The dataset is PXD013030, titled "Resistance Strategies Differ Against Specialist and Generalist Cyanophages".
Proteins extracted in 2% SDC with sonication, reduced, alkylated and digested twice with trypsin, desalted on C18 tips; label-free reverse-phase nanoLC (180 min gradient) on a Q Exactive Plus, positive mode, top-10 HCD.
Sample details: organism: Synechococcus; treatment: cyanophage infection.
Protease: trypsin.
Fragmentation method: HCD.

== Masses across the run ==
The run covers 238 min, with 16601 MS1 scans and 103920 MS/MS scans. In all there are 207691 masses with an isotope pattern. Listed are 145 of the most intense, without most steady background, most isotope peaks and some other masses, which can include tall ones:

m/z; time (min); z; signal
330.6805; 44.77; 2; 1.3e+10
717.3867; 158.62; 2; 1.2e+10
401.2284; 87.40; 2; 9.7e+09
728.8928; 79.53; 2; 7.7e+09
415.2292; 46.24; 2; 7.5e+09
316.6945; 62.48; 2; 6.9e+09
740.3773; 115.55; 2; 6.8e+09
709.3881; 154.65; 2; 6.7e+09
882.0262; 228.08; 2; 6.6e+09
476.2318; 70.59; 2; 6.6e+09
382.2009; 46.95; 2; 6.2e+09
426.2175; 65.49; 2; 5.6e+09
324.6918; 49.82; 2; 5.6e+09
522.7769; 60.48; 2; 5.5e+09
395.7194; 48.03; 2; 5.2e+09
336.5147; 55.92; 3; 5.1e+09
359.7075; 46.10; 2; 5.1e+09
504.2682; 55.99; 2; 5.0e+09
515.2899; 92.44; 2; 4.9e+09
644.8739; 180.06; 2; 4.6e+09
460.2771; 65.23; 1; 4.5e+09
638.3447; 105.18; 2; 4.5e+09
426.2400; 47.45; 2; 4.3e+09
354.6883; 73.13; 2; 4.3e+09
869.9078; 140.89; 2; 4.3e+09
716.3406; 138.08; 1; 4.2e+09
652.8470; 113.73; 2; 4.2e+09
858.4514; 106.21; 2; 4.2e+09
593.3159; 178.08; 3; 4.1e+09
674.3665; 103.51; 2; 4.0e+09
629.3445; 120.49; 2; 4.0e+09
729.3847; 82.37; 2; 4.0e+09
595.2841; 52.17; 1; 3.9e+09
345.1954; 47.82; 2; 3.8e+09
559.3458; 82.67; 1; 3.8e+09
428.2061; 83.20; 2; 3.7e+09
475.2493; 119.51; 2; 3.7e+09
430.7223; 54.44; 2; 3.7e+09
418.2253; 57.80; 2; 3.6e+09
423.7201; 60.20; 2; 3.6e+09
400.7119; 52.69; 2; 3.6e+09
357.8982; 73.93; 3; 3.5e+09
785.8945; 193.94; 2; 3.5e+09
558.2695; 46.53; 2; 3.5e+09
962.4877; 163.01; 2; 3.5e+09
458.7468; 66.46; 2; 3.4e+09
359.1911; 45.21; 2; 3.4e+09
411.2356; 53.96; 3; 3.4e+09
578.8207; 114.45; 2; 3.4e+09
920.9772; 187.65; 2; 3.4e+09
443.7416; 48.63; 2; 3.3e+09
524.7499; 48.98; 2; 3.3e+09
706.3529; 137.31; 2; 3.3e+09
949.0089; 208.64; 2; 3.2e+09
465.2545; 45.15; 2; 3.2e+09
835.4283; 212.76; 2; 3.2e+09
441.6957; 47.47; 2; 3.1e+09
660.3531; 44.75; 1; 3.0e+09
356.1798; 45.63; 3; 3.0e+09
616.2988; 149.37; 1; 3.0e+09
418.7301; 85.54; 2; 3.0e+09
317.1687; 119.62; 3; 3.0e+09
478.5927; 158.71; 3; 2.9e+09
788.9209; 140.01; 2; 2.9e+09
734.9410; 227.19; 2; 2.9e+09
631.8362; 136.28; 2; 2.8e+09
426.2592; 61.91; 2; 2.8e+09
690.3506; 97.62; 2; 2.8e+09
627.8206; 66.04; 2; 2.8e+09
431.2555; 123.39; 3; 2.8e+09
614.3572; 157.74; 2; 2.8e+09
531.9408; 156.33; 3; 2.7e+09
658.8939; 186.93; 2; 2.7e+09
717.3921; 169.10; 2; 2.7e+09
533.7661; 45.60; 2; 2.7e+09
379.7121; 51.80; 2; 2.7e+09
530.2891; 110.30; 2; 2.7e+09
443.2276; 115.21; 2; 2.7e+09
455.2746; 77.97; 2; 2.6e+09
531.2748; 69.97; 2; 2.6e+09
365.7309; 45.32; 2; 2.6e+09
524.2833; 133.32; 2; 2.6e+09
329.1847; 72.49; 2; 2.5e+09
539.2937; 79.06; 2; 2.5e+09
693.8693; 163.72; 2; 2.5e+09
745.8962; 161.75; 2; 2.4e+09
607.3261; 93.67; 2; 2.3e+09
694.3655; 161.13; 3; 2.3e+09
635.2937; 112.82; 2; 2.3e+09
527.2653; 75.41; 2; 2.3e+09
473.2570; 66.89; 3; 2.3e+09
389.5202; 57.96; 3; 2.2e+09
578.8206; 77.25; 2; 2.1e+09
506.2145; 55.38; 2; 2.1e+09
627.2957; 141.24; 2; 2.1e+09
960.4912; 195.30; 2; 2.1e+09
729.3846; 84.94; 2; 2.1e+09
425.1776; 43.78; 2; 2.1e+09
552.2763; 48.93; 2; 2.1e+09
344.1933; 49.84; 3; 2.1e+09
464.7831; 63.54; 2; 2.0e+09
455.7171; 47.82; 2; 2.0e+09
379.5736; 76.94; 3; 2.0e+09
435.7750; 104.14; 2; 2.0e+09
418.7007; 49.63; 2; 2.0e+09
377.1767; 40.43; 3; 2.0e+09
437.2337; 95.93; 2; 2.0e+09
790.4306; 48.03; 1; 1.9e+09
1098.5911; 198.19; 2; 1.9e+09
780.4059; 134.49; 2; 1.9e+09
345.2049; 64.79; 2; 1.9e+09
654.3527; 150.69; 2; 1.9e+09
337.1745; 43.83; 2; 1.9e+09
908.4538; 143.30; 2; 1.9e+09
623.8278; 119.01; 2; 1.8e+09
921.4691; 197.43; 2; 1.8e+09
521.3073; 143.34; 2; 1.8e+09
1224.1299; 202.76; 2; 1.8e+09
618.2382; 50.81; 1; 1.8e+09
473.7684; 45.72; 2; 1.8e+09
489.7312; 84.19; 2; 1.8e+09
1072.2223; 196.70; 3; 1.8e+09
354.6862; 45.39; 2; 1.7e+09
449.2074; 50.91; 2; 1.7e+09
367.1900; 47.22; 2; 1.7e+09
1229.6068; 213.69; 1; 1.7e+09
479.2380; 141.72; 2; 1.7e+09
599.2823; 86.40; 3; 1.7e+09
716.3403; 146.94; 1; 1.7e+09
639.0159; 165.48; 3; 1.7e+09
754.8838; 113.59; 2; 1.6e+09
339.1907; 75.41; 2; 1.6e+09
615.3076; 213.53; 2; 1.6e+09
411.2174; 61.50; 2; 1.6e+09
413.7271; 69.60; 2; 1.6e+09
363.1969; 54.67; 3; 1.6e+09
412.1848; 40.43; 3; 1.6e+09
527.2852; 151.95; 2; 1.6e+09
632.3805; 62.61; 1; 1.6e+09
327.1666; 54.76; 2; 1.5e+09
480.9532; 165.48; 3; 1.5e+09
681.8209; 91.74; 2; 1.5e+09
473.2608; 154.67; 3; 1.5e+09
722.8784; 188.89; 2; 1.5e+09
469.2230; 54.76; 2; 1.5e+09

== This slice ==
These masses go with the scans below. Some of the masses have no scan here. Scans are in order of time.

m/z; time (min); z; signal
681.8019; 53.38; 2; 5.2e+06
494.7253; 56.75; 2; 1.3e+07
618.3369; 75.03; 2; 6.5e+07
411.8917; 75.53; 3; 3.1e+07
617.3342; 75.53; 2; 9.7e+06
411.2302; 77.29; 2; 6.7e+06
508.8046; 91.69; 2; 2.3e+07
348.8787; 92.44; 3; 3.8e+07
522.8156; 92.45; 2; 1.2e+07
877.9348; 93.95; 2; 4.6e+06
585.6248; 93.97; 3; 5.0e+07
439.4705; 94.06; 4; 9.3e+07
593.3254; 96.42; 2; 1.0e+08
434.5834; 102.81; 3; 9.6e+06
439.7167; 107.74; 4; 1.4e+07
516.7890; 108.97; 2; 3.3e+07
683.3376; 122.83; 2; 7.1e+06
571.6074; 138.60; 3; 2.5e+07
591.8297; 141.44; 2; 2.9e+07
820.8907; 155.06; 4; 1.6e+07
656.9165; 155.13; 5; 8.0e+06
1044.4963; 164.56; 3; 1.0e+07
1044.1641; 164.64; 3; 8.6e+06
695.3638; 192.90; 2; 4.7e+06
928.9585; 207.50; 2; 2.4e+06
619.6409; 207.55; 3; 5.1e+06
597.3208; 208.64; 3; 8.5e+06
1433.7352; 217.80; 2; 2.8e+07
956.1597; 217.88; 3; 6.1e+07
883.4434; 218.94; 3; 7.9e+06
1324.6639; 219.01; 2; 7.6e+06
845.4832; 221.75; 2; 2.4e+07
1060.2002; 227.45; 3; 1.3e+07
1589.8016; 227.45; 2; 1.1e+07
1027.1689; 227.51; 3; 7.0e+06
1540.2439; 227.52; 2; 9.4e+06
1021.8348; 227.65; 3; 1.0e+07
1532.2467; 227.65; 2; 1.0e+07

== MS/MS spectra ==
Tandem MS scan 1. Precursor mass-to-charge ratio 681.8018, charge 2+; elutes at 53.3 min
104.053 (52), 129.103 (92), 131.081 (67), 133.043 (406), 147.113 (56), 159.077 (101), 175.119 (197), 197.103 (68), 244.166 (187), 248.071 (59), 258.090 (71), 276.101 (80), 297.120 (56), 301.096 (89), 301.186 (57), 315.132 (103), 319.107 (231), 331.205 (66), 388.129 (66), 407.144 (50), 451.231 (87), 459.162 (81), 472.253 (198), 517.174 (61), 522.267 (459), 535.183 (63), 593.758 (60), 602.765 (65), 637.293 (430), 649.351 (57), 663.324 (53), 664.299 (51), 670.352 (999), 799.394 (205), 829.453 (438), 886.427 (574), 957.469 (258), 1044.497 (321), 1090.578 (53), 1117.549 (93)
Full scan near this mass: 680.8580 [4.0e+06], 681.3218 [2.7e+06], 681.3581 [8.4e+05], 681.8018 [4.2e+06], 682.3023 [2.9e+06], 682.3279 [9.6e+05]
Matched peaks: {"670.352": "y6", "886.427": "y8", "133.043": "imm C(cam)", "1044.497": "y10", "957.469": "y9", "319.107": "b3", "799.394": "y7", "472.253": "y4", "175.119": "y1", "159.077": "b2", "301.096": "b3-H2O", "459.162": "b5-H2O", "131.081": "a2", "388.129": "b4-H2O", "602.765": "y11 2+", "593.758": "y11-H2O 2+", "248.071": "int(C[Carbamidomethyl]S)"}
Assignment: SAC[Carbamidomethyl]SASEPTPAER
Confidence: 99%

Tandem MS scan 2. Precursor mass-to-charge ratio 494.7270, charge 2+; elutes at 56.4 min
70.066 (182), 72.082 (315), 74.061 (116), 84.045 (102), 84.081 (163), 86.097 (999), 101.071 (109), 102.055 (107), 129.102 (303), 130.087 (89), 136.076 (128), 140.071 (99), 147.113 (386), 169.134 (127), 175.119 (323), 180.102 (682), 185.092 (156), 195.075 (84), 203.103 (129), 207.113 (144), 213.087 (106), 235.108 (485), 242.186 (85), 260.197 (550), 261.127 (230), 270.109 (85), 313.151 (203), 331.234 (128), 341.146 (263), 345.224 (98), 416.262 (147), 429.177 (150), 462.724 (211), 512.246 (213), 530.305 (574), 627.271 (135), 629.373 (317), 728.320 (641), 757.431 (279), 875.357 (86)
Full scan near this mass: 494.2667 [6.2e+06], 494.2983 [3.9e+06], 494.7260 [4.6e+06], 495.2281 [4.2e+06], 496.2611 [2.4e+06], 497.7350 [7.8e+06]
Matched peaks: {"86.097": "imm L/I", "728.320": "y6", "175.119": "y1", "261.127": "b2", "512.246": "y4", "462.724": "p-CH4SO 2+", "429.177": "y7-H2O 2+", "627.271": "y5", "136.076": "imm Y", "74.061": "imm T", "875.357": "y7"}
Assignment: LM[Oxidation]TDSYSR
Confidence: 99%

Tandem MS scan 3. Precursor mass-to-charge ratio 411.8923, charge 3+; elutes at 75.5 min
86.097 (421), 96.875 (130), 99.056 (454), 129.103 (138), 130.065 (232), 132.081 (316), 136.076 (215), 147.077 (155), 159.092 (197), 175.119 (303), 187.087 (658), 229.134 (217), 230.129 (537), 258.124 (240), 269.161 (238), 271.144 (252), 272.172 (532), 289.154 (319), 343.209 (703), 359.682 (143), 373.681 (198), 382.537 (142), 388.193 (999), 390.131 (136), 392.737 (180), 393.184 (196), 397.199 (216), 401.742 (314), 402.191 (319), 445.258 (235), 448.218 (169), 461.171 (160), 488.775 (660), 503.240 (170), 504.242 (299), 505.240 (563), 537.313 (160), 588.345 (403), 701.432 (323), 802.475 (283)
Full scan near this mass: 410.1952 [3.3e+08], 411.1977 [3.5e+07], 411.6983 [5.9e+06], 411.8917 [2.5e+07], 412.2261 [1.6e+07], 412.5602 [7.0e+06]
Matched peaks: {"488.775": "y9 2+", "230.129": "a2", "86.097": "imm L/I", "588.345": "y5", "701.432": "y6", "401.742": "y7 2+", "802.475": "y7", "258.124": "b2", "445.258": "y8 2+", "159.092": "imm W", "392.737": "y7-H2O 2+", "129.103": "y1-H2O"}
Assignment: AWSSTLSRPTK
Confidence: 99%

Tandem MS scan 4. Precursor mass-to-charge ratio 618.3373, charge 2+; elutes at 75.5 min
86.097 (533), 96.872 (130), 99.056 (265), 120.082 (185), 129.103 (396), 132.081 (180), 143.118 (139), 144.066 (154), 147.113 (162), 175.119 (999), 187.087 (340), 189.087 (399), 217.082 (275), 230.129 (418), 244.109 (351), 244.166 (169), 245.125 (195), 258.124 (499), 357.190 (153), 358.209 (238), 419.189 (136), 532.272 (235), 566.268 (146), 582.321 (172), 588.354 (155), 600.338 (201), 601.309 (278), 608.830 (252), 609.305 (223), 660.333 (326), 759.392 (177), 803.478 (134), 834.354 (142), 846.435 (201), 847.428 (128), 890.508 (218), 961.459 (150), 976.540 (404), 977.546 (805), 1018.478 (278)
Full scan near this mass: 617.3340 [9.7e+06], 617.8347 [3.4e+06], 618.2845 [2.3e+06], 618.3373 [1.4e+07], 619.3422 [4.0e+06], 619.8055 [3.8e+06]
Matched peaks: {"977.546": "y9 M+1", "86.097": "imm L/I", "258.124": "b2", "230.129": "a2", "976.540": "y9", "129.103": "y1-H2O", "608.830": "p-NH3 2+", "147.113": "y1", "588.354": "y5"}
Assignment: AWSSTLSRPTK picked at isotope +2
Confidence: 35%

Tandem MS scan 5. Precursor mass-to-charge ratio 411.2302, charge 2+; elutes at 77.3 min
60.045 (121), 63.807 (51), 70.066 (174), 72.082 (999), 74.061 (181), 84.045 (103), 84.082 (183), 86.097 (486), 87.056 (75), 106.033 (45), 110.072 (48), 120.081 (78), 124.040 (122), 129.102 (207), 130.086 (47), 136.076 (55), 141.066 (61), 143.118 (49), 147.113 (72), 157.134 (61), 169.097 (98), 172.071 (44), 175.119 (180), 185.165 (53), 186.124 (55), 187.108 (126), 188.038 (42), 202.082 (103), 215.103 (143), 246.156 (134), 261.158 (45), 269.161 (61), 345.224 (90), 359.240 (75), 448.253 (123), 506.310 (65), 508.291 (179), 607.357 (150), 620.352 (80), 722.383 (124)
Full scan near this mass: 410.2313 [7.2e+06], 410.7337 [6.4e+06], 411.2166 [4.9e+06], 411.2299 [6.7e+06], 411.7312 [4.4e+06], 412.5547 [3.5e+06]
Matched peaks: {"72.082": "imm V", "175.119": "y1", "508.291": "y4", "607.357": "y5", "215.103": "b2", "246.156": "y2", "187.108": "a2", "722.383": "y6", "345.224": "y3", "136.076": "imm Y"}
Assignment: VDVYVAR
Confidence: 99%

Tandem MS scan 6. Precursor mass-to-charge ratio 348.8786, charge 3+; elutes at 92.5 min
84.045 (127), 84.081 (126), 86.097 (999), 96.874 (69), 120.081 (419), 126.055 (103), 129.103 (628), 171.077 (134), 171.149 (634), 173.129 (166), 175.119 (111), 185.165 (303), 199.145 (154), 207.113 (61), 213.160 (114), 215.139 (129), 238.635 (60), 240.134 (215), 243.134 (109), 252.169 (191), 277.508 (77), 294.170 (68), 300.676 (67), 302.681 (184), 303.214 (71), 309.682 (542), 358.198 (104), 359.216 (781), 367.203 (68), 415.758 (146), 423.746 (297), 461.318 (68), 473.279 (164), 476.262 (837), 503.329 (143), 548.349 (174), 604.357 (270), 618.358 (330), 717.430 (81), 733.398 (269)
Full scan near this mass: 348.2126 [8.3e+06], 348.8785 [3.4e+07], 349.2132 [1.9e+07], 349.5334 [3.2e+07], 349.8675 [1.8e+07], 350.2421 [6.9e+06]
Matched peaks: {"86.097": "imm L/I", "476.262": "y4", "171.149": "a2", "120.081": "imm F", "185.165": "int(VI-CO)", "423.746": "y7 2+", "604.357": "y5", "733.398": "y6", "302.681": "y5 2+", "473.279": "y8 2+", "199.145": "b2", "215.139": "int(IE-CO)", "84.045": "imm E-H2O", "84.081": "imm K-NH3", "213.160": "int(VI)", "175.119": "y1", "243.134": "int(IE)", "358.198": "y6-H2O 2+", "294.170": "y5-NH3 2+", "367.203": "y6 2+", "238.635": "y4 2+"}
Assignment: VVIEKPFGR
Confidence: 99%

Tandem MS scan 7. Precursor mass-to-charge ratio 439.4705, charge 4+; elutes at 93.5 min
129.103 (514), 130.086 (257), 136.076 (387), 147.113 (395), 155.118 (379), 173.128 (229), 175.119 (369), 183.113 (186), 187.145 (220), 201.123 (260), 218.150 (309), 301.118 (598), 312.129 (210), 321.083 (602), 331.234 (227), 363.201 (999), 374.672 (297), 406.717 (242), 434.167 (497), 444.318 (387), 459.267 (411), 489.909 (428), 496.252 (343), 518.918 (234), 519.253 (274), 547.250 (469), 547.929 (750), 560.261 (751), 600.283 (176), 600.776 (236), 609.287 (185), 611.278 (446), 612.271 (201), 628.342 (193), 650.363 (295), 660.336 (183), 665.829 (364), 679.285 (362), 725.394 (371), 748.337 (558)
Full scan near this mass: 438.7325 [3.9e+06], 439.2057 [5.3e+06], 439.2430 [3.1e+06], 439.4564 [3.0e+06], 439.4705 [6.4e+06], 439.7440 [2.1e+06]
Matched peaks: {"547.929": "y14 3+", "748.337": "y6", "611.278": "y5", "489.909": "y12 3+", "175.119": "y1", "665.829": "y11 2+", "496.252": "y4", "374.672": "y6 2+", "519.253": "y13 3+ M+1", "201.123": "b2", "600.776": "y10-NH3 2+", "518.918": "y13 3+", "173.128": "a2", "312.129": "int(SSH)", "183.113": "b2-H2O", "609.287": "y10 2+", "600.283": "y10-H2O 2+"}
Assignment: LSSHLQNNIHDFSSR
Confidence: 99%

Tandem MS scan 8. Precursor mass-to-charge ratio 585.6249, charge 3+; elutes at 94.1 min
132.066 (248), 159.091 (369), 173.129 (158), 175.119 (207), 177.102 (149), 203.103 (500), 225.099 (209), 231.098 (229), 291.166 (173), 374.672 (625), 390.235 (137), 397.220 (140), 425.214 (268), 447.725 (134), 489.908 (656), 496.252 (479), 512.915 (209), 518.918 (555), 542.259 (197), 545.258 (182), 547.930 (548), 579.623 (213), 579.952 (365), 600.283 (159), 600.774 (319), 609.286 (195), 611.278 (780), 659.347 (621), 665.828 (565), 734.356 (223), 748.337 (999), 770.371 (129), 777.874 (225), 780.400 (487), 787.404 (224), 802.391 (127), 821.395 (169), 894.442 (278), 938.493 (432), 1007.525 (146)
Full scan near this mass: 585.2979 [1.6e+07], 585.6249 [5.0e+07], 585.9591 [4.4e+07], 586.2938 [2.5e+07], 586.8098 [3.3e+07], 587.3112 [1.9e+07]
The same neutral mass as scan 7, in a different charge state. Recurring here: scan 7's y5, y6, y6 2+, y10 2+, y11 2+, y12 3+, y13 3+ and y14 3+.
Matched peaks: {"748.337": "y6", "611.278": "y5", "489.908": "y12 3+", "374.672": "y6 2+", "665.828": "y11 2+", "518.918": "y13 3+", "547.930": "y14 3+", "780.400": "b7", "496.252": "y4", "579.952": "p-NH3 3+", "600.774": "y10-NH3 2+", "894.442": "b8", "425.214": "b4", "777.874": "y13 2+", "734.356": "y12 2+", "579.623": "p-H2O 3+", "225.099": "int(SH)", "175.119": "y1", "609.286": "y10 2+", "545.258": "y9 2+", "821.395": "y14 2+", "600.283": "y10-H2O 2+", "173.129": "a2", "1007.525": "b9", "397.220": "a4", "447.725": "b8 2+"}
Assignment: LSSHLQNNIHDFSSR
Confidence: 99%

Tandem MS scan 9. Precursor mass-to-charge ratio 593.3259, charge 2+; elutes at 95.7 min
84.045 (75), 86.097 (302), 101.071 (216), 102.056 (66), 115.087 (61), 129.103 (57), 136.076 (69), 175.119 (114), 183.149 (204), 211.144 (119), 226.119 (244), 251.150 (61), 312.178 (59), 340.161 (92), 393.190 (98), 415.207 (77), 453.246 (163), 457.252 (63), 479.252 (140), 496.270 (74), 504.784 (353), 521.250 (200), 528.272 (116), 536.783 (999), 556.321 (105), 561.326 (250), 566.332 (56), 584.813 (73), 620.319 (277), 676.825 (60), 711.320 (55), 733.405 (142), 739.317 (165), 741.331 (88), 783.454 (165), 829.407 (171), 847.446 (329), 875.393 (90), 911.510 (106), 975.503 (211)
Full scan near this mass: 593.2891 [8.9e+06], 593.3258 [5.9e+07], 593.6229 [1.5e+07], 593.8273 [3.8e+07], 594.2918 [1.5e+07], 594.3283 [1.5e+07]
Matched peaks: {"536.783": "y9 2+", "504.784": "y9-CH4SO 2+", "847.446": "y7", "86.097": "imm L/I", "620.319": "y5", "561.326": "p-CH4SO 2+", "226.119": "int(PQ)", "101.071": "imm Q", "975.503": "y8", "183.149": "a2", "521.250": "y4", "453.246": "b4", "733.405": "y6", "211.144": "b2", "528.272": "y9-NH3 2+", "175.119": "y1", "911.510": "y8-CH4SO", "556.321": "y5-CH4SO", "393.190": "y3", "340.161": "int(PQN)", "84.045": "imm Q-NH3", "584.813": "p-NH3 2+", "457.252": "y4-CH4SO", "566.332": "b5"}
Assignment: LPQNLVQAM[Oxidation]R
Confidence: 99%

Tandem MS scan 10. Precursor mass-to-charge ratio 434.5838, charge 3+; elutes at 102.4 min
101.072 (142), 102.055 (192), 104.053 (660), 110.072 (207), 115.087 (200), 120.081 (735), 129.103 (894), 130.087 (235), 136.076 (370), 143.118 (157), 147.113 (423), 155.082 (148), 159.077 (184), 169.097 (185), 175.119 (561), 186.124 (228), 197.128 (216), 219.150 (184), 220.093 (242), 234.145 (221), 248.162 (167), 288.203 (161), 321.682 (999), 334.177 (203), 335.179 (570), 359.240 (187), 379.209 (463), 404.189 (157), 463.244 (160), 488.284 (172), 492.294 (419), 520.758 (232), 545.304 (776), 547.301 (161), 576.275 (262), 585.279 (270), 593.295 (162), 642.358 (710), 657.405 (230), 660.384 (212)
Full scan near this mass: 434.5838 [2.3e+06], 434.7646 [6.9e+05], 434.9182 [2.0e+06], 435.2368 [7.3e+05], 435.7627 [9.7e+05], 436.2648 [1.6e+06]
Matched peaks: {"321.682": "y6 2+", "545.304": "y5", "642.358": "y6", "175.119": "y1", "379.209": "b3", "492.294": "b4", "660.384": "b6", "110.072": "imm H", "102.055": "imm E", "359.240": "y3", "488.284": "y4", "288.203": "y2", "463.244": "b9-H2O 2+", "101.072": "imm Q"}
Assignment: LQHIPAPGEALR
Confidence: 99%

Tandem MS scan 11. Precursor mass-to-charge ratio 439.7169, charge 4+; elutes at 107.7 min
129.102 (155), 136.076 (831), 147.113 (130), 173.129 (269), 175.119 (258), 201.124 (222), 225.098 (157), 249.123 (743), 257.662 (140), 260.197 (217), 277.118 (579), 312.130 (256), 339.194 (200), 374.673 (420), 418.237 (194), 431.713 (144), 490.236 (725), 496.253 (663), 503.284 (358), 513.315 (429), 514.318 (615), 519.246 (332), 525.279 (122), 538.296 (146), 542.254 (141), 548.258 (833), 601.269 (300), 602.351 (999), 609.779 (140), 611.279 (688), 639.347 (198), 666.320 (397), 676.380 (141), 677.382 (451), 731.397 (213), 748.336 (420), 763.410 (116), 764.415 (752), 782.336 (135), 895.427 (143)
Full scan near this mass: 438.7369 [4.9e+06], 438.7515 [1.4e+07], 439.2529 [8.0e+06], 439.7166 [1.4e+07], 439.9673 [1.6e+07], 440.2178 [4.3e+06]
Compared with scan 7, the neutral mass is about 0.99 Da heavier. Recurring here: that scan's b2, y1, y4, y5, y6 and y6 2+. Shifted by that mass, divided by the ion's charge: that scan's y10 2+ to 609.779, y11 2+ to 666.320, y12 3+ to 490.236, y13 3+ to 519.246, y14 3+ to 548.258.
Matched peaks: {"548.258": "y14 3+", "490.236": "y12 3+", "611.279": "y5", "496.253": "y4", "748.336": "y6", "374.673": "y6 2+", "666.320": "y11 2+", "519.246": "y13 3+", "601.269": "y10-NH3 2+", "173.129": "a2", "175.119": "y1", "312.130": "int(SSH)", "201.124": "b2", "225.098": "int(SH)", "538.296": "b5", "895.427": "b8", "609.779": "y10 2+"}
Assignment: LSSHLQNN[Deamidated]IHDFSSR
Confidence: 50%
Could also be: LSSHLQN[Deamidated]NIHDFSSR [40%]; LSSHLQ[Deamidated]NNIHDFSSR [5%]

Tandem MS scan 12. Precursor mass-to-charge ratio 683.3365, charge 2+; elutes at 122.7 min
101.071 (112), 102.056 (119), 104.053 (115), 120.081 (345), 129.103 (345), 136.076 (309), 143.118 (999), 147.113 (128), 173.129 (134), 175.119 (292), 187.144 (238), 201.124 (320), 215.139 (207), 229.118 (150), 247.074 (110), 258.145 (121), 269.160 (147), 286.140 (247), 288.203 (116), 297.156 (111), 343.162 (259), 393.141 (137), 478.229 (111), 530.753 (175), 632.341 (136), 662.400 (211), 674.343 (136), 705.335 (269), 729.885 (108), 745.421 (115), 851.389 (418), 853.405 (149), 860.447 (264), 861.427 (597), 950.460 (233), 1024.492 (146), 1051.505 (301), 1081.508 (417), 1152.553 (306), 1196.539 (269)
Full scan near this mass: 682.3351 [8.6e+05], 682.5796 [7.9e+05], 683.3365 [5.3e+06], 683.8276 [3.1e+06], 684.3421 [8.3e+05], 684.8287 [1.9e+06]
Matched peaks: no ion series assigned
Assignment: unassigned

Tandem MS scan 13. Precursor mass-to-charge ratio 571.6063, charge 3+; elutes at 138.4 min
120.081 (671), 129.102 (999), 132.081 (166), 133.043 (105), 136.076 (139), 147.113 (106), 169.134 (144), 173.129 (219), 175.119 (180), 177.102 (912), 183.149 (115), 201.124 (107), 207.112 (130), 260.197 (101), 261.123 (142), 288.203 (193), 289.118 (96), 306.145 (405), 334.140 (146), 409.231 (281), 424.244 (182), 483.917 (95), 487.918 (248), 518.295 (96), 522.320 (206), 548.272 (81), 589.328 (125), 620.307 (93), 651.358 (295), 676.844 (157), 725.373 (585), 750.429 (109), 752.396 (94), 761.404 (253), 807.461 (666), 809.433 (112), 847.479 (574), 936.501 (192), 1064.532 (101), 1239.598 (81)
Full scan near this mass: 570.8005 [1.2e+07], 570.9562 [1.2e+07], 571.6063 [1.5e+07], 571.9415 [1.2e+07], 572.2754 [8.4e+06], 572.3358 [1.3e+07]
Matched peaks: {"120.081": "imm F", "847.479": "y7", "651.358": "y5", "409.231": "y3", "522.320": "y4", "424.244": "y7 2+", "175.119": "y1", "207.112": "a2", "750.429": "y6", "133.043": "imm C(cam)", "1064.532": "y9"}
Assignment: FSDADLGC[Carbamidomethyl]PVELPHR
Confidence: 99%

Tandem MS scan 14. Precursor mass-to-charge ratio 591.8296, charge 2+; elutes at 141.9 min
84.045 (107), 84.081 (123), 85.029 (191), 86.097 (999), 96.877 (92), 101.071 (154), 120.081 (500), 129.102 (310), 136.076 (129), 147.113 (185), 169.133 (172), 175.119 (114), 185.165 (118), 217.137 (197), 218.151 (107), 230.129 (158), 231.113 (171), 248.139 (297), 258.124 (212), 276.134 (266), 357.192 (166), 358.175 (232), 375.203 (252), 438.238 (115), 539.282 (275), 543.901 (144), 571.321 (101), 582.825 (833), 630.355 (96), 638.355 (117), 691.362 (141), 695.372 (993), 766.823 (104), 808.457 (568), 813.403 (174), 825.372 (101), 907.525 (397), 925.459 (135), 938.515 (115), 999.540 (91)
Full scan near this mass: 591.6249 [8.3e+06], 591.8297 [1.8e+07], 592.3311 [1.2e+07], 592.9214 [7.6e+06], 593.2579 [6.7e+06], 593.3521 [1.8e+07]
Matched peaks: {"86.097": "imm L/I", "695.372": "y7", "582.825": "p-H2O 2+", "808.457": "y8", "120.081": "imm F", "907.525": "y9", "129.102": "y1-H2O", "248.139": "a2", "539.282": "y5", "276.134": "b2", "375.203": "b3", "358.175": "b3-NH3", "258.124": "b2-H2O", "147.113": "y1", "357.192": "b3-H2O", "101.071": "a1", "136.076": "imm Y", "84.081": "imm K-NH3", "638.355": "y6", "438.238": "y4", "218.151": "y2", "84.045": "imm Q-NH3"}
Assignment: QFVIGVTGYAK
Confidence: 99%

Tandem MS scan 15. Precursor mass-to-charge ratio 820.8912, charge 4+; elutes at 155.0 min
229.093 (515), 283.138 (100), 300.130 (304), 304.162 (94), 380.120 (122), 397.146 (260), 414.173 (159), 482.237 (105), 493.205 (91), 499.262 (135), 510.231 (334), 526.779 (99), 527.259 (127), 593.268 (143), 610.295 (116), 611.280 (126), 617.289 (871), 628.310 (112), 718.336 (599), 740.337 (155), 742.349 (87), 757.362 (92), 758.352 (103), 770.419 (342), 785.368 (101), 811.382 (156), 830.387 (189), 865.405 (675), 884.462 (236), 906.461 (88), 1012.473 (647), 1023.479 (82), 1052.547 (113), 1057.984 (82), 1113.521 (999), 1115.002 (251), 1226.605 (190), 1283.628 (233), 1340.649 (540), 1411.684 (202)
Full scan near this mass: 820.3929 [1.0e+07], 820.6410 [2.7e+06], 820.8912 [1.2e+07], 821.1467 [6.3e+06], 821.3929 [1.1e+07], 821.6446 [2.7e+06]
Matched peaks: {"770.419": "y6", "884.462": "y7", "830.387": "b8", "1052.547": "y9", "785.368": "b14 2+", "526.779": "y9 2+"}
Assignment: AKEIADSDPGKYFM[Oxidation]PGQFDNPANPEIHFK picked at isotope +1
Confidence: 30%
Could also be: AKEIADSDP[Oxidation]GKYFMPGQFDNPANPEIHFK picked at isotope +1 [15%]; AKEIADSDPGKYFM[Oxidation]PGQFDN[Deamidated]PANPEIHFK [10%]; AKEIADSDPGKYFM[Oxidation]PGQ[Deamidated]FDNPANPEIHFK [5%]

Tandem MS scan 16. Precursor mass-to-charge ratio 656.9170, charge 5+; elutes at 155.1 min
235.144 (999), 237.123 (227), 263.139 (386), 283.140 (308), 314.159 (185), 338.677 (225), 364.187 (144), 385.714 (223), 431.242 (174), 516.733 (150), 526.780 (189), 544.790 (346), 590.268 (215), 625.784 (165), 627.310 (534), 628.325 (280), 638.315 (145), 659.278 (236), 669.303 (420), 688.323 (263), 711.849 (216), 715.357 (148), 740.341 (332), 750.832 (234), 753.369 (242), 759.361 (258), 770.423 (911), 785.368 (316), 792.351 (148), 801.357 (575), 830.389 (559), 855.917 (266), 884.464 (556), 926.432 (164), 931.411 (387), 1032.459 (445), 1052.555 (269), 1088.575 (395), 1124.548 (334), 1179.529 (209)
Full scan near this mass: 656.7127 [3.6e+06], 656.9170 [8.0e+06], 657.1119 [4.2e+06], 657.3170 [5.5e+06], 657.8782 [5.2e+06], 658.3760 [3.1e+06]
Matched peaks: {"770.423": "y6", "830.389": "b8", "884.464": "y7", "740.341": "int(PGKYFM[Oxidation])", "785.368": "b14 2+", "283.140": "int(PGQ)", "628.325": "b6", "1052.555": "y9", "855.917": "y15 2+", "659.278": "int(PGQFDN)", "385.714": "y6 2+", "711.849": "b13 2+", "526.780": "y9 2+", "431.242": "y3", "926.432": "b17 2+", "715.357": "b7", "638.315": "b12 2+"}
Assignment: AKEIADSDPGKYFM[Oxidation]PGQFDNPANPEIHFK picked at isotope +1
Confidence: 90%

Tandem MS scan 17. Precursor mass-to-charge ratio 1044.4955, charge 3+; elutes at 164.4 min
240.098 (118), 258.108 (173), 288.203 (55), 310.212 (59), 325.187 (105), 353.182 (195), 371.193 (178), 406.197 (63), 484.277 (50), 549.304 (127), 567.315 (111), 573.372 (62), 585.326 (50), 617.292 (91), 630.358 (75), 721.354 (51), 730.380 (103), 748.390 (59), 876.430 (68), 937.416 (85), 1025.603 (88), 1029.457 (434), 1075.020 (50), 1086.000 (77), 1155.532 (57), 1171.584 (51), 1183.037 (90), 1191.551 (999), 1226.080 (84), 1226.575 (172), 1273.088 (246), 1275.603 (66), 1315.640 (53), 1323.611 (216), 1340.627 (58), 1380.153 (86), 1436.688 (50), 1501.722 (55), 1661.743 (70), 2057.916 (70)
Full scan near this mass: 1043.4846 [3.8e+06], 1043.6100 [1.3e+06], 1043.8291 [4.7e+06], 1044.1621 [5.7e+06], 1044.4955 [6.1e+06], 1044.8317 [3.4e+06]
Matched peaks: {"1191.551": "y21 2+", "1029.457": "y18 2+", "1273.088": "y22 2+", "1323.611": "y23 2+", "353.182": "b3-H2O", "371.193": "b3", "258.108": "b2", "240.098": "b2-H2O", "567.315": "b5-H2O", "325.187": "int(PNL)", "730.380": "b6-H2O", "1183.037": "y21-NH3 2+", "1380.153": "y24 2+", "937.416": "y16 2+", "1086.000": "y19 2+", "630.358": "y5", "1661.743": "y14", "2057.916": "y18", "748.390": "b6", "288.203": "y2", "1501.722": "y13", "1436.688": "y25 2+", "585.326": "b5", "484.277": "b4"}
Assignment: EQLLTYPNLPSPDC[Carbamidomethyl]PEGKDETDNVELR picked at isotope +2
Confidence: 99%

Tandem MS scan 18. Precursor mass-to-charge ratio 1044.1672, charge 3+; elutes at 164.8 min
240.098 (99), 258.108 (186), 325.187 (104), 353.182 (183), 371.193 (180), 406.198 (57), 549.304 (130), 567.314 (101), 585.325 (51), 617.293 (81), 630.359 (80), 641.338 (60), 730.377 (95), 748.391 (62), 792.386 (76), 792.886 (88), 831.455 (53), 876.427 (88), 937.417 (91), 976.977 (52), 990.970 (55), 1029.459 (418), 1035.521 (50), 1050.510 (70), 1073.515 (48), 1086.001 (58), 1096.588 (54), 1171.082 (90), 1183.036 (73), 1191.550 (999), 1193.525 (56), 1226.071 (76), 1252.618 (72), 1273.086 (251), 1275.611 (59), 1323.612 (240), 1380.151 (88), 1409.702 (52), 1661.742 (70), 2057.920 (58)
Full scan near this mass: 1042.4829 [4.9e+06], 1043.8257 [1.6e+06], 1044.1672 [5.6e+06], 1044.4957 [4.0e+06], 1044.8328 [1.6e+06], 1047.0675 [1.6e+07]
Matched peaks: {"1191.550": "y21 2+", "1029.459": "y18 2+", "1273.086": "y22 2+", "1323.612": "y23 2+", "258.108": "b2", "353.182": "b3-H2O", "371.193": "b3", "325.187": "int(PNL)", "567.314": "b5-H2O", "240.098": "b2-H2O", "730.377": "b6-H2O", "937.417": "y16 2+", "1380.151": "y24 2+", "630.359": "y5", "1183.036": "y21-NH3 2+", "1661.742": "y14", "748.391": "b6", "1275.611": "y11", "1086.001": "y19 2+", "2057.920": "y18", "585.325": "b5"}
Assignment: EQLLTYPNLPSPDC[Carbamidomethyl]PEGKDETDNVELR picked at isotope +1
Confidence: 90%

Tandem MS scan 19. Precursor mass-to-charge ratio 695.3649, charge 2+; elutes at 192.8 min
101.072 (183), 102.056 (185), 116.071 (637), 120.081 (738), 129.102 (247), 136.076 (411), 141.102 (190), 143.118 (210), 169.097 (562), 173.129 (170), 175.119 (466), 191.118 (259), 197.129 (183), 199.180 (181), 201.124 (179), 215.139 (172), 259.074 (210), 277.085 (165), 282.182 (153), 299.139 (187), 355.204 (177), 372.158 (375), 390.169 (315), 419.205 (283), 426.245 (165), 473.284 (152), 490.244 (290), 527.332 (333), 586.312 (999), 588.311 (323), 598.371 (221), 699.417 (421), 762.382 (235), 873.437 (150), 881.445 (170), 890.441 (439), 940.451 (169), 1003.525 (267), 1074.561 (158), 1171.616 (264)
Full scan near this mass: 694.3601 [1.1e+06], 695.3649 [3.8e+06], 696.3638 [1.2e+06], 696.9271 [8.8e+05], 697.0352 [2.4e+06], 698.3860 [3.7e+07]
Matched peaks: {"586.312": "y10 2+", "120.081": "imm F", "175.119": "y1", "890.441": "y7", "1003.525": "y8", "1171.616": "y10", "191.118": "a2", "762.382": "y6", "102.056": "imm E", "101.072": "imm Q", "1074.561": "y9", "282.182": "int(PAI)"}
Assignment: AFPAIQDLMVER
Confidence: 99%

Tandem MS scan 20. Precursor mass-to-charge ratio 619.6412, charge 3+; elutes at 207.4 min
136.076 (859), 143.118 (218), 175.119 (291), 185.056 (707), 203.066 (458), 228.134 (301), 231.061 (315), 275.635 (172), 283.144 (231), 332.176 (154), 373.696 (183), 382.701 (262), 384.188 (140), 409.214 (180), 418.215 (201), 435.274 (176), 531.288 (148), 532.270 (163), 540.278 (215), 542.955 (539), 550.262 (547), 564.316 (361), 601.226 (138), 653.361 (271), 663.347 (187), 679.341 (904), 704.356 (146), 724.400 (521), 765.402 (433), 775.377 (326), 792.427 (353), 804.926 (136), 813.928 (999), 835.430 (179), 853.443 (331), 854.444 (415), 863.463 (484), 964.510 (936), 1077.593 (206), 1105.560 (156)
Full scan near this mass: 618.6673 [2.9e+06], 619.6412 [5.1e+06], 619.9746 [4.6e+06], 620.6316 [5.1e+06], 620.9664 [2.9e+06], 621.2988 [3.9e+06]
Matched peaks: {"813.928": "y14 2+", "964.510": "y8", "679.341": "y5", "550.262": "int(PSLDH)", "542.955": "y14 3+", "863.463": "y7", "203.066": "a2", "765.402": "y13 2+", "564.316": "y4", "792.427": "y6", "231.061": "b2", "175.119": "y1", "1077.593": "y9", "663.347": "int(PSLDHI)", "435.274": "y3", "804.926": "y14-H2O 2+"}
Assignment: DDPSLDHITAIDELFR
Confidence: 99%

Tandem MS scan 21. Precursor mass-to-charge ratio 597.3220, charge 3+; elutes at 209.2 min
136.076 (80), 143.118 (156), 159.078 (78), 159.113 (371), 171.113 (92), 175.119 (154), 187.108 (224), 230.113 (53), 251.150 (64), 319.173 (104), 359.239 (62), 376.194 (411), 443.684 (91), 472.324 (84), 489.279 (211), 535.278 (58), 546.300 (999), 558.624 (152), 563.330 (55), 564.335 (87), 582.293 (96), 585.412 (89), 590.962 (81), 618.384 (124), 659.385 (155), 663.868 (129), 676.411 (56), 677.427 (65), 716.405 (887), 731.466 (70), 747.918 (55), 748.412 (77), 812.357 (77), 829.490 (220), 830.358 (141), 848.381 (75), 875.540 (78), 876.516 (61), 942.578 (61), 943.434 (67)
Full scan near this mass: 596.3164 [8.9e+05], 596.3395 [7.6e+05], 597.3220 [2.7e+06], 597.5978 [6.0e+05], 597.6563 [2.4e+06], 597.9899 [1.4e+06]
Matched peaks: {"546.300": "y6", "716.405": "y8", "376.194": "y4", "159.113": "a2", "187.108": "b2", "829.490": "y9", "489.279": "y5", "143.118": "int(LG-CO)", "659.385": "y7", "175.119": "y1", "319.173": "y3", "171.113": "int(LG)", "159.078": "int(GT)", "848.381": "b9", "942.578": "y10", "230.113": "int(AGT)"}
Assignment: SVMTEAGTALLGIGIGSGR
Confidence: 99%

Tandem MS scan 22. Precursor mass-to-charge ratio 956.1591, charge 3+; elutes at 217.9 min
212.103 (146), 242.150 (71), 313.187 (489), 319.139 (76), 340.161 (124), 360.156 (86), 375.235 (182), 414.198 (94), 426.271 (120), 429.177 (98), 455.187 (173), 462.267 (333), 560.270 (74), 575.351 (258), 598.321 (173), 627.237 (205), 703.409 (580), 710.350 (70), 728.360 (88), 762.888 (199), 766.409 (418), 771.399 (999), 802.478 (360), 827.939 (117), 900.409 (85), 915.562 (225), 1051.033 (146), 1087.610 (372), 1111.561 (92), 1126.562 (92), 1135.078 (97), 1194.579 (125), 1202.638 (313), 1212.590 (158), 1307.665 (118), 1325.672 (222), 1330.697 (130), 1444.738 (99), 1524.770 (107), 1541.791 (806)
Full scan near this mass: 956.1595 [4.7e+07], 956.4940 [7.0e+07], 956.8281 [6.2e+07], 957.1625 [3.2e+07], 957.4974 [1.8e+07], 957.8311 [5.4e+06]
Matched peaks: {"771.399": "y14 2+", "1541.791": "y14", "703.409": "y6", "313.187": "b3", "766.409": "b8", "1087.610": "y10", "802.478": "y7", "462.267": "y4", "1202.638": "y11", "575.351": "y5", "915.562": "y8", "1325.672": "b13", "627.237": "int(PNQDGD)", "762.888": "y14-NH3 2+", "375.235": "y3", "455.187": "int(PNQD)", "598.321": "b6", "1212.590": "b12", "212.103": "int(PN)", "1051.033": "y19 2+", "1330.697": "y12", "1194.579": "b12-H2O", "340.161": "int(PNQ)", "426.271": "b4", "1307.665": "b13-H2O", "827.939": "y15 2+", "1524.770": "y14-NH3", "1444.738": "y13", "1135.078": "y21 2+", "414.198": "int(QIGD)", "1126.562": "y21-NH3 2+", "360.156": "int(PDF)", "560.270": "int(PDFSL)", "242.150": "int(LQ)"}
Assignment: ALQIGDPAPDFSLPNQDGDLVQLSSLR
Confidence: 99%

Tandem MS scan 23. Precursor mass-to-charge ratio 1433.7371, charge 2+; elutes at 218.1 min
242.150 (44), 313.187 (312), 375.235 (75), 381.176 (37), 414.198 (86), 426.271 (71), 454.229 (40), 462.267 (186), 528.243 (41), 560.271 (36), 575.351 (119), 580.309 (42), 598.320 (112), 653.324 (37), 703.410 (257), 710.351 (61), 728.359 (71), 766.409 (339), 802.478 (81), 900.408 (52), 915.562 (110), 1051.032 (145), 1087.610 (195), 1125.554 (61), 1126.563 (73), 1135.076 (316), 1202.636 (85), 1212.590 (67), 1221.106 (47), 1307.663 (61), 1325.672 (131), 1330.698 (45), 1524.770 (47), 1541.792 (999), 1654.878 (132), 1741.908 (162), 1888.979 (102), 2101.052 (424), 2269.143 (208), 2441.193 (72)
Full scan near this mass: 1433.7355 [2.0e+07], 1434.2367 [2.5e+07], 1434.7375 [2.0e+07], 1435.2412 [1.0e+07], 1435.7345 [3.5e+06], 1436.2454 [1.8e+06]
The same neutral mass as scan 22, at another charge and at about the same time. The peaks in common include scan 22's y7, y8, y10, y11, y12, y14, y19 2+ and y21 2+.
Matched peaks: {"1541.792": "y14", "2101.052": "y19", "766.409": "b8", "1135.076": "y21 2+", "313.187": "b3", "703.410": "y6", "2269.143": "y21", "1087.610": "y10", "462.267": "y4", "1741.908": "y16", "1051.032": "y19 2+", "1654.878": "y15", "1325.672": "b13", "575.351": "y5", "598.320": "b6", "915.562": "y8", "1888.979": "y17", "414.198": "int(QIGD)", "1202.636": "y11", "802.478": "y7", "375.235": "y3", "1126.563": "y21-NH3 2+", "2441.193": "y23", "426.271": "b4", "1212.590": "b12", "1125.554": "b11", "1307.663": "b13-H2O", "1221.106": "y23 2+", "1524.770": "y14-NH3", "1330.698": "y12", "242.150": "int(LQ)", "580.309": "b6-H2O", "528.243": "int(PAPDF)", "381.176": "int(DPAP)", "560.271": "int(PDFSL)"}
Assignment: ALQIGDPAPDFSLPNQDGDLVQLSSLR
Confidence: 99%

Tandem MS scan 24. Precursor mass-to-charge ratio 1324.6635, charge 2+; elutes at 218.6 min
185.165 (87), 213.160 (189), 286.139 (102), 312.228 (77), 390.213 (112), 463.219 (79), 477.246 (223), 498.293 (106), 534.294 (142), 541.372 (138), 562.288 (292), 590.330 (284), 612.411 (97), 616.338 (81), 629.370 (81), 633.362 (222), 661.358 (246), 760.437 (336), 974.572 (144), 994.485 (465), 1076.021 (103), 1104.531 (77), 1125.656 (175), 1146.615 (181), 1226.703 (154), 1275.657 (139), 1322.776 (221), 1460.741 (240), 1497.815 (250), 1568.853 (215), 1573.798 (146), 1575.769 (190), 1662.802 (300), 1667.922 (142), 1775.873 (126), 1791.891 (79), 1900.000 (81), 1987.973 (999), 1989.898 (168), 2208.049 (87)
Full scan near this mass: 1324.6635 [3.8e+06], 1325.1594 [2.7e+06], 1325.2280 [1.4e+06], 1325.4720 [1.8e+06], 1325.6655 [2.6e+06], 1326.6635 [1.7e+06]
Matched peaks: {"1987.973": "y19", "994.485": "y19 2+", "760.437": "y7", "1662.802": "y16", "590.330": "y5", "661.358": "b6", "1460.741": "y14", "477.246": "y4", "633.362": "a6", "1575.769": "y15", "213.160": "b2", "1146.615": "y11", "974.572": "y9", "1275.657": "y12", "1775.873": "y17", "390.213": "y3", "498.293": "b5", "1076.021": "y20 2+", "286.139": "int(VEG)", "2208.049": "y21", "185.165": "a2", "1104.531": "y21 2+", "312.228": "b3"}
Assignment: LVVEGYPDLSDGQEGDTIGILSGWK
Confidence: 99%

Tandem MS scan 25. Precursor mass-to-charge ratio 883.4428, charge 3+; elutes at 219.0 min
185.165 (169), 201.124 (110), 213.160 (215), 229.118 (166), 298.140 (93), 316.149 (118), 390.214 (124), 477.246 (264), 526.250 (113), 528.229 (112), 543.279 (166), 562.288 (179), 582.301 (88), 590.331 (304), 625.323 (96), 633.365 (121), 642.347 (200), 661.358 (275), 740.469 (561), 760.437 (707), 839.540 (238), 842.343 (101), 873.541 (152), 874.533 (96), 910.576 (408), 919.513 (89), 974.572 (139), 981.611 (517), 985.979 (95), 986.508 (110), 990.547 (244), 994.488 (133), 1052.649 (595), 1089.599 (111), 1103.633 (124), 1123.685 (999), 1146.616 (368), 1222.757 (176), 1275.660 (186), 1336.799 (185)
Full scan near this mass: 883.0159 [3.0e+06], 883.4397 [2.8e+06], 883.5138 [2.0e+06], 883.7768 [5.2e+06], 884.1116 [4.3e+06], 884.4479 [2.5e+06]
Same neutral mass as scan 24, in a different charge state and at about the same time. Shared peaks include that scan's y3, y4, y5, y7, y9, y11, y12 and y19 2+.
Matched peaks: {"760.437": "y7", "1146.616": "y11", "590.331": "y5", "661.358": "b6", "477.246": "y4", "213.160": "b2", "1275.660": "y12", "185.165": "a2", "974.572": "y9", "994.488": "y19 2+", "390.214": "y3", "633.365": "a6", "528.229": "int(PDLSD)", "1089.599": "y10", "985.979": "y19-NH3 2+"}
Assignment: LVVEGYPDLSDGQEGDTIGILSGWK
Confidence: 90%
Looks chimeric with: VESLNVAAAAVPLLLER, 2+, precursor 883.02. Ions: b2 229.118, b3 316.149, b5 543.279, b6 642.347, y6 740.469, y7 839.540, y8 910.576, y9 981.611, y10 1052.649, y11 1123.685, y12 1222.757, y13 1336.799

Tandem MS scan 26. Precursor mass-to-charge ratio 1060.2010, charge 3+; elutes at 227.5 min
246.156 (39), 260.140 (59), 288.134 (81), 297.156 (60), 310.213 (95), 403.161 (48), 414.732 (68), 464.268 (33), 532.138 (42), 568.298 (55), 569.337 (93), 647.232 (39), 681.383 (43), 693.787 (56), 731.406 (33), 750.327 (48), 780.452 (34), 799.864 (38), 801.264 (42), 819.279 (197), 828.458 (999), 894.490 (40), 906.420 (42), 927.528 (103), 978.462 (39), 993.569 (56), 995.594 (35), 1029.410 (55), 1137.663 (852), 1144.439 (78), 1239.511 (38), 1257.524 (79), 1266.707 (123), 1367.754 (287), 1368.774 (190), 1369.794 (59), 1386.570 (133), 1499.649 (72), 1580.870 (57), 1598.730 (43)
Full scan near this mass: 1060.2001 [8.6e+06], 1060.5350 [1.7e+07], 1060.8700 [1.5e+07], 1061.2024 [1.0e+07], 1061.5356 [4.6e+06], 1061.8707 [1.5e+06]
Matched peaks: {"828.458": "y8", "1137.663": "y11", "1367.754": "y13", "819.279": "b7", "1386.570": "b12", "1266.707": "y12", "927.528": "y9", "310.213": "int(PLV)", "569.337": "y11 2+", "288.134": "b2", "1257.524": "b11", "1144.439": "b10", "1499.649": "b13", "414.732": "y8 2+", "260.140": "a2", "1580.870": "y15", "568.298": "int(PLDIE)", "1029.410": "b9", "403.161": "b3", "1598.730": "b14", "681.383": "int(PLDIEI)", "801.264": "b7-H2O", "647.232": "b5", "246.156": "y2", "1239.511": "b11-H2O", "731.406": "y7", "464.268": "y9 2+"}
Assignment: TWDEDGDPLDIEIVNVTEPLVPGSIVEAR
Confidence: 99%

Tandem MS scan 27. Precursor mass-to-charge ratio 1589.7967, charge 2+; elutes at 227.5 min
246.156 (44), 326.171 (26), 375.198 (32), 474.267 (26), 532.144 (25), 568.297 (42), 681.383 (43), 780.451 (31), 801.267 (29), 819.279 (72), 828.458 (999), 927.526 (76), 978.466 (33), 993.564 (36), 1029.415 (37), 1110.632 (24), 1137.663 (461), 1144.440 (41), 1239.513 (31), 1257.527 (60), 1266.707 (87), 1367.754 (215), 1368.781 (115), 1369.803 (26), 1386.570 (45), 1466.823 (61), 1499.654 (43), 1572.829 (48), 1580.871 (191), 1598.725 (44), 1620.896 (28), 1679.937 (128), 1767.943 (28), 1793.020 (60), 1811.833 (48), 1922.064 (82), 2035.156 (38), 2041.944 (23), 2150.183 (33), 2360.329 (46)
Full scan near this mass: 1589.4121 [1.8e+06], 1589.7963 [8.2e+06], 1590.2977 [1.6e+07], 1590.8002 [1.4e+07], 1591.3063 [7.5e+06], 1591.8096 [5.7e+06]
Same neutral mass as scan 26, in a different charge state and at about the same time. The peaks in common include scan 26's b14, y2, y8, y9, y11, y12, y13 and y15.
Matched peaks: {"828.458": "y8", "1137.663": "y11", "1367.754": "y13", "1580.871": "y15", "1679.937": "y16", "1266.707": "y12", "1922.064": "y18", "927.526": "y9", "819.279": "b7", "1466.823": "y14", "1793.020": "y17", "1257.527": "b11", "1811.833": "b16", "1386.570": "b12", "246.156": "y2", "1598.725": "b14", "1499.654": "b13", "681.383": "int(PLDIEI)", "568.297": "int(PLDIE)", "1144.440": "b10", "2035.156": "y19", "1029.415": "b9", "2150.183": "y20", "375.198": "y3", "1239.513": "b11-H2O", "801.267": "b7-H2O", "326.171": "int(DPL)", "474.267": "y4"}
Assignment: TWDEDGDPLDIEIVNVTEPLVPGSIVEAR
Confidence: 99%

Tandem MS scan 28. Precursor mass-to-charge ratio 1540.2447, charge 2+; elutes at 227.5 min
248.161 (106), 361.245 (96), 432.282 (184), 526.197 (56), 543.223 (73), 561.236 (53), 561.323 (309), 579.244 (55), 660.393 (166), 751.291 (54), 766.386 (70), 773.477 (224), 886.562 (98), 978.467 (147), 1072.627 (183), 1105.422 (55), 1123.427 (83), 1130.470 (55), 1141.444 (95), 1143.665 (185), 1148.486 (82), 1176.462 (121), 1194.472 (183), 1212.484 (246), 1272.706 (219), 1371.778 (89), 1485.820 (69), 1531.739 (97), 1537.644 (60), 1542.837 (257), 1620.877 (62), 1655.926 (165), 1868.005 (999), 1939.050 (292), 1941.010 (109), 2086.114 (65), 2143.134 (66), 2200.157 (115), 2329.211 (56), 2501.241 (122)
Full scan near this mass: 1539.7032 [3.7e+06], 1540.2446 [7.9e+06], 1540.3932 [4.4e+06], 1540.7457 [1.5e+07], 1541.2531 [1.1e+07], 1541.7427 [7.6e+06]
Matched peaks: {"1868.005": "y18", "561.323": "y5", "1939.050": "y19", "1542.837": "y15", "1212.484": "b13", "773.477": "y7", "1272.706": "y12", "1143.665": "y11", "432.282": "y4", "1072.627": "y10", "1194.472": "b13-H2O", "660.393": "y6", "1655.926": "y16", "2501.241": "y25", "2200.157": "y22", "248.161": "y2", "886.562": "y8", "1531.739": "p-NH3 2+", "361.245": "y3", "1141.444": "b12", "1371.778": "y13", "1123.427": "b12-H2O", "1148.486": "b13-CH4SO", "1485.820": "y14", "2143.134": "y21", "2086.114": "y20", "1537.644": "b16", "2329.211": "y23", "579.244": "b6", "751.291": "b8", "561.236": "b6-H2O"}
Assignment: GM[Oxidation]STSVGDEGGFAPDLGNVEAGEILVEAITK
Confidence: 99%

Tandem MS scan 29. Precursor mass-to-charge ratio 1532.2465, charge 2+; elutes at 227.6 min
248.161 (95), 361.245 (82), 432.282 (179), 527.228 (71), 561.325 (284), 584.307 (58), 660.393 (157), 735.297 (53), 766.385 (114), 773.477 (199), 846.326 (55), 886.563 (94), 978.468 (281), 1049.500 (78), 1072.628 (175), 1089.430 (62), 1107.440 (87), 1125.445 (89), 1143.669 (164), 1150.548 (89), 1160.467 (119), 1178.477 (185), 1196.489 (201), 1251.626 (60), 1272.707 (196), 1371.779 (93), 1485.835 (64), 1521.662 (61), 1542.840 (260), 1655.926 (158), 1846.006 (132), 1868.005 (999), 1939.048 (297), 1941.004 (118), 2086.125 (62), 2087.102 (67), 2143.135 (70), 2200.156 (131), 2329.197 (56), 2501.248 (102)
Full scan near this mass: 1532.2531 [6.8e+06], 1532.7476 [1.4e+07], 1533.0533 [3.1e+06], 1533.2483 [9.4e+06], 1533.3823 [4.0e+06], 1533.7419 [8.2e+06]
Compared with scan 28, the neutral mass is about 16.00 Da lighter. Recurring here: that scan's y16, y18, y19, y20, y21, y22, y23 and y25. Moved by the same mass: scan 28's b8 to 735.297, b12 to 1125.445, b13 to 1196.489, b16 to 1521.662.
Matched peaks: {"1868.005": "y18", "1939.048": "y19", "561.325": "y5", "1542.840": "y15", "1196.489": "b13", "773.477": "y7", "1272.707": "y12", "1178.477": "b13-H2O", "432.282": "y4", "1072.628": "y10", "1143.669": "y11", "1655.926": "y16", "660.393": "y6", "2200.156": "y22", "2501.248": "y25", "248.161": "y2", "886.563": "y8", "1371.779": "y13", "1125.445": "b12", "1107.440": "b12-H2O", "361.245": "y3", "2143.135": "y21", "1485.835": "y14", "2086.125": "y20", "1521.662": "b16", "2329.197": "y23", "846.326": "b9-H2O", "735.297": "b8"}
Assignment: GMSTSVGDEGGFAPDLGNVEAGEILVEAITK
Confidence: 99%

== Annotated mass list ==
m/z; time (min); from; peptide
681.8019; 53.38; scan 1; SAC[Carbamidomethyl]SASEPTPAER
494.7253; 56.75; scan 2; LM[Oxidation]TDSYSR
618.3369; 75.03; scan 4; AWSSTLSRPTK picked at isotope +2 (only a guess)
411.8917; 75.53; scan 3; AWSSTLSRPTK
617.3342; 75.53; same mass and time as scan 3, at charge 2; AWSSTLSRPTK
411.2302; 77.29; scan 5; VDVYVAR
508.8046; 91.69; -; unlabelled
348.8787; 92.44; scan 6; VVIEKPFGR
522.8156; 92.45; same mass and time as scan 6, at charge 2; VVIEKPFGR
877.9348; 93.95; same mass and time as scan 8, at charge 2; LSSHLQNNIHDFSSR
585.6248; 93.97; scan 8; LSSHLQNNIHDFSSR
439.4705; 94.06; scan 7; LSSHLQNNIHDFSSR
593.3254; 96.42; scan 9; LPQNLVQAM[Oxidation]R
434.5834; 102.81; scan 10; LQHIPAPGEALR
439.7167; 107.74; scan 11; LSSHLQNN[Deamidated]IHDFSSR (site uncertain)
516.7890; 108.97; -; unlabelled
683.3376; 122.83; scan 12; unlabelled
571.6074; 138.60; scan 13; FSDADLGC[Carbamidomethyl]PVELPHR
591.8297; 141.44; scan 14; QFVIGVTGYAK
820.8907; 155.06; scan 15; AKEIADSDPGKYFM[Oxidation]PGQFDNPANPEIHFK picked at isotope +1 (only a guess)
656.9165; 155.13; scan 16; AKEIADSDPGKYFM[Oxidation]PGQFDNPANPEIHFK picked at isotope +1
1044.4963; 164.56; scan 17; EQLLTYPNLPSPDC[Carbamidomethyl]PEGKDETDNVELR picked at isotope +2
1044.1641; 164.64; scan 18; EQLLTYPNLPSPDC[Carbamidomethyl]PEGKDETDNVELR picked at isotope +1
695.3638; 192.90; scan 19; AFPAIQDLMVER
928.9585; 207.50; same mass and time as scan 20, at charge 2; DDPSLDHITAIDELFR
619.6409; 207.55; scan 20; DDPSLDHITAIDELFR
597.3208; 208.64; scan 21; SVMTEAGTALLGIGIGSGR
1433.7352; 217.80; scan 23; ALQIGDPAPDFSLPNQDGDLVQLSSLR
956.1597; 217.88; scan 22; ALQIGDPAPDFSLPNQDGDLVQLSSLR
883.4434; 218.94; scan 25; LVVEGYPDLSDGQEGDTIGILSGWK
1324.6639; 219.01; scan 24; LVVEGYPDLSDGQEGDTIGILSGWK
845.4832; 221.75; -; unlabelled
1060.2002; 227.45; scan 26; TWDEDGDPLDIEIVNVTEPLVPGSIVEAR
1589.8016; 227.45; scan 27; TWDEDGDPLDIEIVNVTEPLVPGSIVEAR
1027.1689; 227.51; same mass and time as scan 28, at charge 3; GM[Oxidation]STSVGDEGGFAPDLGNVEAGEILVEAITK
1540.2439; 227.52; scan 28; GM[Oxidation]STSVGDEGGFAPDLGNVEAGEILVEAITK
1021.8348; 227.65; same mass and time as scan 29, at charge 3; GMSTSVGDEGGFAPDLGNVEAGEILVEAITK
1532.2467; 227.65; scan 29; GMSTSVGDEGGFAPDLGNVEAGEILVEAITK